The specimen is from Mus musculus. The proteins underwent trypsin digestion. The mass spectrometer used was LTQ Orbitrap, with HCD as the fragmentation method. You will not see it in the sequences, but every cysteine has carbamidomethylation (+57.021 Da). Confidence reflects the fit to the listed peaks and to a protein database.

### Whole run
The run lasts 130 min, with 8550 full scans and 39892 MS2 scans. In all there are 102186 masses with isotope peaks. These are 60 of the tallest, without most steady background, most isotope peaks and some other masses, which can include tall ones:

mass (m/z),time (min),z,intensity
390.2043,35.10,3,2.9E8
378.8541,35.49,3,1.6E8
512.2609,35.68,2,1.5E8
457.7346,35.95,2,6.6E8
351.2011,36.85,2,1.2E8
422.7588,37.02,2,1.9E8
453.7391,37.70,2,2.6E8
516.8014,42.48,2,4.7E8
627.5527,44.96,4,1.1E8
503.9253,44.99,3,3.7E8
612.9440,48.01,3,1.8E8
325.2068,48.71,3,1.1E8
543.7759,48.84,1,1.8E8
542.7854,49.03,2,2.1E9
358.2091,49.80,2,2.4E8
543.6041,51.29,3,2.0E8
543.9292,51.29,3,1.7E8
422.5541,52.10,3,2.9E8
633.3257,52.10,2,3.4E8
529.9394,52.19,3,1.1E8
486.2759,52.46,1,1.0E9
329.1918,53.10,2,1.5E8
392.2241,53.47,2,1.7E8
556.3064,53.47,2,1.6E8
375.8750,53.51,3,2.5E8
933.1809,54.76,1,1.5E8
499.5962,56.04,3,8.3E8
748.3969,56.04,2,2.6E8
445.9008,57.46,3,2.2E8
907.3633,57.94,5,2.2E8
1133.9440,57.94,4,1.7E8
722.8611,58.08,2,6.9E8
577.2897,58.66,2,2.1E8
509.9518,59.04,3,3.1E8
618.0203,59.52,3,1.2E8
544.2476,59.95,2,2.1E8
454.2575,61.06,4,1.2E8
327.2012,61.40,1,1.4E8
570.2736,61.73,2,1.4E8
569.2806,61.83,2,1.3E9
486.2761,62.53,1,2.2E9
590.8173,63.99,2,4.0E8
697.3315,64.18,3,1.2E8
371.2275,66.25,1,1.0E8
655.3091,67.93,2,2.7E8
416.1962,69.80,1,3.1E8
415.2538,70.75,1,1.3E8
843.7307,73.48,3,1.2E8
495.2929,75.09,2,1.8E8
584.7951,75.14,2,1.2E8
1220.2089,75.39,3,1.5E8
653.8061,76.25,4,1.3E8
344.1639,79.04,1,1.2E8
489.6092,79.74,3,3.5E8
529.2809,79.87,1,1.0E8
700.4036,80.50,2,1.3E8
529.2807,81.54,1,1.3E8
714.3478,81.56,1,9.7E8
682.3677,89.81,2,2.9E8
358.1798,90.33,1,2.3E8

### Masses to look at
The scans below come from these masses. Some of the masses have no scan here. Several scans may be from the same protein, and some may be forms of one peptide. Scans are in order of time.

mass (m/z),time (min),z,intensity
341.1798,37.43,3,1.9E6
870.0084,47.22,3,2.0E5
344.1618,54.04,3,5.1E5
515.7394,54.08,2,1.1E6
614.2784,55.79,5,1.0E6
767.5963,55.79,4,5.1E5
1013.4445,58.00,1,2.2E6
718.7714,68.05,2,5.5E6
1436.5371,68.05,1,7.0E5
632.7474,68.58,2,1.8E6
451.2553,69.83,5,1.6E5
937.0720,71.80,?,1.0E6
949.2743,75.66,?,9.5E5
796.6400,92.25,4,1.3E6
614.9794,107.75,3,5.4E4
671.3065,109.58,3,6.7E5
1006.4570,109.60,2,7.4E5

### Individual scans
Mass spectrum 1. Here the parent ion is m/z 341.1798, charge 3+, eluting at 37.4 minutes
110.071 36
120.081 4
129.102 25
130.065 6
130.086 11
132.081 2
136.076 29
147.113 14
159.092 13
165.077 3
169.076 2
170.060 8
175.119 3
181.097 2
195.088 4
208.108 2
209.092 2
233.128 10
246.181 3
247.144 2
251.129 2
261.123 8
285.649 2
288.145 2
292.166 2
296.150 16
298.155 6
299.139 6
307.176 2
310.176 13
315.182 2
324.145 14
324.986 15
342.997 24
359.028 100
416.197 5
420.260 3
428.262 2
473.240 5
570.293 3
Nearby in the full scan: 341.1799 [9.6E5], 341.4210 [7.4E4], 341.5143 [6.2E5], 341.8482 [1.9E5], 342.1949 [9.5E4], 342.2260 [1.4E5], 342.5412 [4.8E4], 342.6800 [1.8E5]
Matches:
1) HWKPYYK (prob. 0.99)
From: Protein HEXIM1 (Hexim1, Q8R409)
Annotation: 110.071 = imm(H) | 129.102 = y1-H2O | 130.086 = y1-NH3 | 136.076 = imm(Y) | 147.113 = y1 | 159.092 = imm(W) | 285.649 = y4++ | 292.166 = y2-H2O | 296.150 = a2 | 310.176 = y2 | 324.145 = b2 | 473.240 = y3 | 570.293 = y4

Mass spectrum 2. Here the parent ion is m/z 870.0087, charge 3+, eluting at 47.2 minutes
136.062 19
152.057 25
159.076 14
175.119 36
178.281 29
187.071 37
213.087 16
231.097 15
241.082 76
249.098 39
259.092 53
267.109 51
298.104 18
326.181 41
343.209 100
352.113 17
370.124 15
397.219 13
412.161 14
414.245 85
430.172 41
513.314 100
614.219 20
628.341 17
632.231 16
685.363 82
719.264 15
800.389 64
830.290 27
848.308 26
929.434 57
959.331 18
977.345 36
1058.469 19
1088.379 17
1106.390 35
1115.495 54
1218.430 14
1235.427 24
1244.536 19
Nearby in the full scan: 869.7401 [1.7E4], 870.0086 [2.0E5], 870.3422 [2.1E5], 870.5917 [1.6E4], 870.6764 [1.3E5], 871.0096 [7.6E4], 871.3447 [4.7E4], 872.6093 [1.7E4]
Matches:
1) EHYSDSEEEEEEGEEDGDVAPAR (prob. 0.99)
From: Inner nuclear membrane protein Man1 (Lemd3, Q9WU40)
Annotation: 159.076 = int. EG-CO | 175.119 = y1 | 187.071 = int. EG | 231.097 = int. EE-CO | 241.082 = int. EE-H2O | 249.098 = b2-H2O | 259.092 = int. EE | 267.109 = b2 | 326.181 = y3-NH3 | 343.209 = y3 | 397.219 = y4-NH3 | 412.161 = b3-H2O | 414.245 = y4 | 430.172 = b3 | 513.314 = y5 | 614.219 = b5-H2O | 628.341 = y6 | 632.231 = b5 | 685.363 = y7 | 719.264 = b6 | 800.389 = y8 | 830.290 = b7-H2O | 848.308 = b7 | 929.434 = y9 | 959.331 = b8-H2O | 977.345 = b8 | 1058.469 = y10 | 1088.379 = b9-H2O | 1106.390 = b9 | 1115.495 = y11 | 1235.427 = b10 | 1244.536 = y12

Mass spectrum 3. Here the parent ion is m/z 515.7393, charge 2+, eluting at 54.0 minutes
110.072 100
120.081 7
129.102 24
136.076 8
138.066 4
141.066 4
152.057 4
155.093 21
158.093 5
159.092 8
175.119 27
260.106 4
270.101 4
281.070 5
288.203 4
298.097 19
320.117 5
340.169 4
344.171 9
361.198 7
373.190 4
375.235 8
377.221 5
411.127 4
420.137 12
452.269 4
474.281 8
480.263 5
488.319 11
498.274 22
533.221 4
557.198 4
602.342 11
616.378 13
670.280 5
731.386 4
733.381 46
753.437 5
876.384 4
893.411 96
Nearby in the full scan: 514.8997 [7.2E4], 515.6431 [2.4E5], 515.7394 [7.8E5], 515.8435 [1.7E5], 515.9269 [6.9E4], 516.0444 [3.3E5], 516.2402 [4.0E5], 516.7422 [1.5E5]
Matches:
1) HCMQLWR (prob. 0.99)
From: UDP-N-acetylglucosamine--peptide N-acetylglucosaminyltransferase 110 kDa subunit (Ogt, Q8CGY8)
Annotation: 110.072 = imm(H) | 158.093 = y1-NH3 | 159.092 = imm(W) | 175.119 = y1 | 260.106 = int. MQ | 270.101 = a2 | 298.097 = b2 | 344.171 = y2-NH3 | 361.198 = y2 | 373.190 = int. MQL | 411.127 = b3-H2O | 420.137 = int. CMQ | 474.281 = y3 | 533.221 = int. CMQL | 557.198 = b4 | 602.342 = y4 | 670.280 = b5 | 733.381 = y5 | 876.384 = y6-NH3 | 893.411 = y6

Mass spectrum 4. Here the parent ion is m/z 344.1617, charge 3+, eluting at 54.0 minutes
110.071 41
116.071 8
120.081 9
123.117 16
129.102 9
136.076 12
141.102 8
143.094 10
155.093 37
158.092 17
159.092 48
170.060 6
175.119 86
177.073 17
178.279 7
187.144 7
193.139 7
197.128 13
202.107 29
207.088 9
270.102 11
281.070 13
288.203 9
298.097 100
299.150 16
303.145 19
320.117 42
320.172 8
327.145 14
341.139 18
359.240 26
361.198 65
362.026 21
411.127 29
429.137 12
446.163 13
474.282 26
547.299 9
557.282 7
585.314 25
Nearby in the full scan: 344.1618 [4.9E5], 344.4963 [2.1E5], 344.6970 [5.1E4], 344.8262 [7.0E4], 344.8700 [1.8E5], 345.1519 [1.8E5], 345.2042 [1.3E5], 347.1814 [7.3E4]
The same neutral mass as scan 3, at another charge and at about the same time. Recurring here: that scan's b2, y1, y2 and y3.
Matches:
1) HCMQLWR (prob. 0.99)
From: UDP-N-acetylglucosamine--peptide N-acetylglucosaminyltransferase 110 kDa subunit (Ogt, Q8CGY8)
Annotation: 110.071 = imm(H) | 158.092 = y1-NH3 | 159.092 = imm(W) | 175.119 = y1 | 270.102 = a2 | 298.097 = b2 | 361.198 = y2 | 411.127 = b3-H2O | 429.137 = b3 | 474.282 = y3 | 585.314 = y4-NH3

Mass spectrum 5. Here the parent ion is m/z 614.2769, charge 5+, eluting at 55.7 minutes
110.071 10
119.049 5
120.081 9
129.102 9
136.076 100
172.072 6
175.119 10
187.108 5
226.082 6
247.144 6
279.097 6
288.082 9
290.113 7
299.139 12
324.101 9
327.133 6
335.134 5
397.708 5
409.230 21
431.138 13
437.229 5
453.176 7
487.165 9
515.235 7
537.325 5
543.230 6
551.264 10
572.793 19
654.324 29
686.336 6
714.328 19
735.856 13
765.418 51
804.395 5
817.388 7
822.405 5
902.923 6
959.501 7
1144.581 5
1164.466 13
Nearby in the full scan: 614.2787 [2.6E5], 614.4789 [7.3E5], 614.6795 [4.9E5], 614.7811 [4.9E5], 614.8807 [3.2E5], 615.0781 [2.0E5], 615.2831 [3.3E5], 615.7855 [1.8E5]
Matches:
1) KVCYYYDGDVGNYYYGQGHPMKPHR (prob. 0.99)
From: Histone deacetylase 1 (Hdac1, O09106)
Annotation: 110.071 = imm(H) | 136.076 = imm(Y) | 172.072 = int. GN | 175.119 = y1 | 279.097 = int. YD | 288.082 = int. DGD | 299.139 = int. YY-CO | 324.101 = int. CY | 327.133 = int. YY | 335.134 = int. GNY | 409.230 = y3 | 487.165 = int. CYY | 537.325 = y4 | 551.264 = b4 | 572.793 = y10++ | 654.324 = y11++ | 686.336 = a5 | 714.328 = b5 | 735.856 = y12++ | 765.418 = y6 | 817.388 = y13++ | 902.923 = y15++ | 959.501 = y8 | 1144.581 = y10 | 1164.466 = b9

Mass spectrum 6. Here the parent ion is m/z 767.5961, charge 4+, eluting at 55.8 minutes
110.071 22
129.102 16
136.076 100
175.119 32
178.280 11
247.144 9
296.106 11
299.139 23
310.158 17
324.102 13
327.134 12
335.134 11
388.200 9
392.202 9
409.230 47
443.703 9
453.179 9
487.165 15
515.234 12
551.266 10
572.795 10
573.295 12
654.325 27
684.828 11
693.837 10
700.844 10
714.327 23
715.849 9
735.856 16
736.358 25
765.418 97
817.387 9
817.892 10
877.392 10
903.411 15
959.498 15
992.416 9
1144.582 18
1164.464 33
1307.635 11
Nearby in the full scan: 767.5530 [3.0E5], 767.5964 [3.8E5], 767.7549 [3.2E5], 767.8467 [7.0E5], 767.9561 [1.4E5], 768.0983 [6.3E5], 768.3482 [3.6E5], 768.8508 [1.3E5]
The same neutral mass as scan 5, in a different charge state and at about the same time. The peaks in common include scan 5's y3, y6, y8, y10, y10++, y11++, y12++ and y13++.
Matches:
1) KVCYYYDGDVGNYYYGQGHPMKPHR (prob. 0.99)
From: Histone deacetylase 1 (Hdac1, O09106)
Annotation: 110.071 = imm(H) | 136.076 = imm(Y) | 175.119 = y1 | 296.106 = int. CY-CO | 299.139 = int. YY-CO | 324.102 = int. CY | 327.134 = int. YY | 335.134 = int. GNY | 388.200 = b3 | 392.202 = y3-NH3 | 409.230 = y3 | 487.165 = int. CYY | 551.266 = b4 | 572.795 = y10++ | 573.295 = y10++ 13C | 654.325 = y11++ | 714.327 = b5 | 735.856 = y12++ | 736.358 = y12++ 13C | 765.418 = y6 | 817.387 = y13++ | 817.892 = y13++ 13C | 877.392 = b6 | 959.498 = y8 | 992.416 = b7 | 1144.582 = y10 | 1164.464 = b9 | 1307.635 = y11

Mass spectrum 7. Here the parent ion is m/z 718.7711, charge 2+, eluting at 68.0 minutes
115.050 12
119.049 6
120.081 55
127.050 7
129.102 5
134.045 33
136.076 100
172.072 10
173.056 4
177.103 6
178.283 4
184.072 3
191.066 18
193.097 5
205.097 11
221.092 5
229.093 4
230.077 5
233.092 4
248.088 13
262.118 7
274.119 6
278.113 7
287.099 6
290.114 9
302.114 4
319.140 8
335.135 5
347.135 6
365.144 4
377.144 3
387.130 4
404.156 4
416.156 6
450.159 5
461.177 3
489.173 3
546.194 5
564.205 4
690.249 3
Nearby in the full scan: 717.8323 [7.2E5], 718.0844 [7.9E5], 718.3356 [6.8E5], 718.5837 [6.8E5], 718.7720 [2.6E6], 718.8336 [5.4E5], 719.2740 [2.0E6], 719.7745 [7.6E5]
Matches:
1) GSYGGGDGGYNGFGGD (prob. 0.90)
From: Heterogeneous nuclear ribonucleoprotein A3 (Hnrnpa3, Q8BG05)
Annotation: 115.050 = int. GG | 120.081 = imm(F) | 127.050 = b2-H2O | 134.045 = y1 | 136.076 = imm(Y) | 172.072 = int. NG | 173.056 = y2-H2O | 177.103 = int. GF-CO | 191.066 = y2 | 193.097 = int. YG-CO | 205.097 = int. GF | 221.092 = int. YG | 230.077 = y3-H2O | 248.088 = y3 | 262.118 = int. GFG | 278.113 = int. YN | 287.099 = int. GGGD | 290.114 = b3-H2O | 319.140 = int. NGF | 335.135 = int. GYN | 347.135 = b4-H2O | 365.144 = b4 | 377.144 = y4-H2O | 404.156 = b5-H2O | 461.177 = b6-H2O | 690.249 = b9-H2O

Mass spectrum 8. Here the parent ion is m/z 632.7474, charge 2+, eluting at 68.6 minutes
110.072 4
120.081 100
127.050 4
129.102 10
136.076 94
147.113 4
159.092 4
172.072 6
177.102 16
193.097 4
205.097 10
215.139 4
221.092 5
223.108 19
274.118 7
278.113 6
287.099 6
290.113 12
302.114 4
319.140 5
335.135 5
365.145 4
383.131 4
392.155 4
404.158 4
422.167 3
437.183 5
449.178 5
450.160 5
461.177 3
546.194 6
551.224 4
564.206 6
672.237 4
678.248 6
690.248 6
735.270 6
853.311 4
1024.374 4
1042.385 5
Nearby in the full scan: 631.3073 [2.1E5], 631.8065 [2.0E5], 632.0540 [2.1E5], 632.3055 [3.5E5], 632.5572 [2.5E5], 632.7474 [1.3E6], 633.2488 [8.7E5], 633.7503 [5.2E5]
Matches:
1) GSYGGGDGGYNGFG (prob. 0.60)
2) other (prob. 0.40)
From: Heterogeneous nuclear ribonucleoprotein A3 (Hnrnpa3, Q8BG05), if the peptide is right
Annotation: 120.081 = imm(F) | 127.050 = b2-H2O | 136.076 = imm(Y) | 172.072 = int. NG | 193.097 = int. YG-CO | 205.097 = y2-H2O | 221.092 = int. YG | 223.108 = y2 | 278.113 = int. YN | 287.099 = int. GGGD | 290.113 = b3-H2O | 319.140 = int. NGF | 335.135 = int. GYN | 365.145 = b4 | 392.155 = int. GGYN | 404.158 = b5-H2O | 422.167 = b5 | 461.177 = b6-H2O | 690.248 = b9-H2O | 853.311 = b10-H2O | 1024.374 = b12-H2O | 1042.385 = b12

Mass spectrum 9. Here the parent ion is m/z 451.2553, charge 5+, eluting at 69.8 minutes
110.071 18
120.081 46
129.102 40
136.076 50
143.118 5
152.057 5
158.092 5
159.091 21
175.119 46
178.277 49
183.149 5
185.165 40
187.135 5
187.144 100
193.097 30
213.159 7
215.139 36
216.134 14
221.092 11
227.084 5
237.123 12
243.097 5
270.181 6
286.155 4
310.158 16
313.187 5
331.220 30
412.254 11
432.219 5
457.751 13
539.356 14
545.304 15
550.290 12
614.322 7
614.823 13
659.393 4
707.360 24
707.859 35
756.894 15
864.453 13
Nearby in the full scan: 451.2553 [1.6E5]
Matches:
1) TLVIPSKVWQGQAFHLDRR as its M+1 isotope (prob. 0.99)
From: Inner nuclear membrane protein Man1 (Lemd3, Q9WU40)
Annotation: 110.071 = imm(H) | 120.081 = imm(F) | 158.092 = y1-NH3 | 159.091 = imm(W) | 175.119 = y1 | 185.165 = int. LV-CO | 187.144 = a2 | 213.159 = int. LV | 215.139 = b2 | 216.134 = int. SK | 286.155 = int. VW | 313.187 = int. PSK | 331.220 = y2 | 412.254 = int. PSKV | 457.751 = y7++ | 550.290 = y9++ | 614.322 = y10++ | 614.823 = y10++ 13C | 707.360 = y11++ | 707.859 = y11++ 13C | 756.894 = y12++ | 864.453 = y14++

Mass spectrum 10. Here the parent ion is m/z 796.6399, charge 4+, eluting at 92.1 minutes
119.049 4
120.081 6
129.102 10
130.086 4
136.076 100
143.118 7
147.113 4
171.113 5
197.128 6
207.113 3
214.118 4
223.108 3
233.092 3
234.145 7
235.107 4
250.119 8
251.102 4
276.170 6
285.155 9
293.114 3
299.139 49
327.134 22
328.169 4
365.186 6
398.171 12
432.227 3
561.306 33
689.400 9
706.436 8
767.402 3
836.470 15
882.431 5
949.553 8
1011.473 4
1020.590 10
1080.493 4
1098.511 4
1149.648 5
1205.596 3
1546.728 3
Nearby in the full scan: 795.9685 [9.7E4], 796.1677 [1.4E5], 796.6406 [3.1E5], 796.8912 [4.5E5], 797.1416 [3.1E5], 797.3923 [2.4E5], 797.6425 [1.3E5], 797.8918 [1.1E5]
Matches:
1) YYAVNYPLRDGIDDESYEAIFKPVMSK (prob. 0.90)
From: Histone deacetylase 1 (Hdac1, O09106)
Annotation: 120.081 = imm(F) | 129.102 = y1-H2O | 130.086 = y1-NH3 | 136.076 = imm(Y) | 143.118 = int. AV-CO | 147.113 = y1 | 171.113 = int. AV | 197.128 = int. PV | 207.113 = int. YA-CO | 214.118 = int. VN | 223.108 = int. SY-CO | 233.092 = int. SY-H2O | 234.145 = y2 | 235.107 = int. YA | 251.102 = int. SY | 276.170 = int. FK | 285.155 = int. AVN | 293.114 = int. YE | 299.139 = a2 | 327.134 = b2 | 328.169 = int. PVM | 365.186 = y3 | 398.171 = b3 | 561.306 = y5 | 689.400 = y6 | 836.470 = y7 | 949.553 = y8 | 1020.590 = y9 | 1205.596 = y21++

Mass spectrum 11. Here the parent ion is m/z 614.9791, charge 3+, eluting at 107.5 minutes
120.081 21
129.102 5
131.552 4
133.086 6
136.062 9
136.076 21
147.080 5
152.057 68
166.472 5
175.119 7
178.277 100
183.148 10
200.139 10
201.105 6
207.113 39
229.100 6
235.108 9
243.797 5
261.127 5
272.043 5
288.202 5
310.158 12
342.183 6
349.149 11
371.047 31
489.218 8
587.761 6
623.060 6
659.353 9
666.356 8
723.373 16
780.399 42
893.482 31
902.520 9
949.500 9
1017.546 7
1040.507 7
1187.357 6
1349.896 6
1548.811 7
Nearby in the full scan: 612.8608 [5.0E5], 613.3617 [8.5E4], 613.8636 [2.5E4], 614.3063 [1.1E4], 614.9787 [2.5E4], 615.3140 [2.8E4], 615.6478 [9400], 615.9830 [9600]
Matches:
1) SFNLPMLM(ox)LGGGGYTIR (prob. 0.80)
2) SFNLPM(ox)LMLGGGGYTIR (prob. 0.20)
The peaks do not settle the modification site.
From: Histone deacetylase 1 (Hdac1, O09106)
Annotation, taking the likeliest candidate: 120.081 = imm(F) | 136.076 = imm(Y) | 175.119 = y1 | 207.113 = a2 | 235.108 = b2 | 288.202 = y2 | 342.183 = int. LPM | 349.149 = b3 | 489.218 = int. PMLM(ox) | 666.356 = y6 | 723.373 = y7 | 780.399 = y8 | 893.482 = y9 | 1040.507 = y10

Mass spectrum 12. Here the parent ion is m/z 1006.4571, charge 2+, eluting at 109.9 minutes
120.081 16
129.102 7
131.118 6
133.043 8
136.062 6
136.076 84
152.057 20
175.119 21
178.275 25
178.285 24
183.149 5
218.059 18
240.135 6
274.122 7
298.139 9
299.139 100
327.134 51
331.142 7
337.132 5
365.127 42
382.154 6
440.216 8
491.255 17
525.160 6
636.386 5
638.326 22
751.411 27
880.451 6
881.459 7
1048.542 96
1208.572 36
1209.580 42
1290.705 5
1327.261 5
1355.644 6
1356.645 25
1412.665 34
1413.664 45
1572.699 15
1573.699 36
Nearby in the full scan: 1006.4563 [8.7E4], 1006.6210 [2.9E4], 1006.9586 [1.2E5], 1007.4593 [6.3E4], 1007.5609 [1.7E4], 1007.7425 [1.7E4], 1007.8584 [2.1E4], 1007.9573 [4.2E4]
Matches:
1) YYLCGFCPAELFTNTR (prob. 0.99)
From: Luc7-like protein 3 (Luc7l3, Q5SUF2)
Annotation: 120.081 = imm(F) | 133.043 = imm(C(cam)) | 136.076 = imm(Y) | 175.119 = y1 | 218.059 = int. CG | 274.122 = int. LC | 298.139 = int. PAE | 299.139 = a2 | 327.134 = b2 | 331.142 = int. LCG | 365.127 = int. CGF | 440.216 = b3 | 491.255 = y4 | 525.160 = int. CGFC | 638.326 = y5 | 751.411 = y6 | 880.451 = y7 | 1048.542 = y9 | 1208.572 = y10 | 1209.580 = y10 13C | 1355.644 = y11 | 1412.665 = y12 | 1413.664 = y12 13C | 1572.699 = y13

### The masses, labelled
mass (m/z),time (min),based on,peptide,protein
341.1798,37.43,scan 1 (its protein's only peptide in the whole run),HWKPYYK,Hexim1 (rests on one peptide)
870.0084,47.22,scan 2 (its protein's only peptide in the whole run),EHYSDSEEEEEEGEEDGDVAPAR,Lemd3 (rests on one peptide)
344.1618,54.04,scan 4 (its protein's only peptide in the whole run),HCMQLWR,Ogt (rests on one peptide)
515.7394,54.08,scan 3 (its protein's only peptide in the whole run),HCMQLWR,Ogt (rests on one peptide)
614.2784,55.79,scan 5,KVCYYYDGDVGNYYYGQGHPMKPHR,Hdac1
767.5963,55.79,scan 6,KVCYYYDGDVGNYYYGQGHPMKPHR,Hdac1
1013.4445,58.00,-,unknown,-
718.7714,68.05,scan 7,GSYGGGDGGYNGFGGD,Hnrnpa3
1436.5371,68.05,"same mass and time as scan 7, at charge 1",GSYGGGDGGYNGFGGD,Hnrnpa3
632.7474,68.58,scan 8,GSYGGGDGGYNGFG (uncertain),"Hnrnpa3, if the peptide is right"
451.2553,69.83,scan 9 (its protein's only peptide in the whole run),TLVIPSKVWQGQAFHLDRR as its M+1 isotope,Lemd3 (rests on one peptide)
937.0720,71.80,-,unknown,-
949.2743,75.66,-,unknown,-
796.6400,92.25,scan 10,YYAVNYPLRDGIDDESYEAIFKPVMSK,Hdac1
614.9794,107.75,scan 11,SFNLPMLM(ox)LGGGGYTIR (site uncertain),Hdac1
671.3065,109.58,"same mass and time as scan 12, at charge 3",YYLCGFCPAELFTNTR,Luc7l3
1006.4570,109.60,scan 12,YYLCGFCPAELFTNTR,Luc7l3

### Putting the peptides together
- Scans 2 and 9: 2 peptides of Inner nuclear membrane protein Man1 (Lemd3, Q9WU40). These scans cover residues 258-280 and 767-785 of its 921 residues.
- Scans 5, 6, 10 and 11: 3 peptides of Histone deacetylase 1 (Hdac1, O09106). These scans cover residues 10-34, 221-247 and 290-306 of its 482 residues.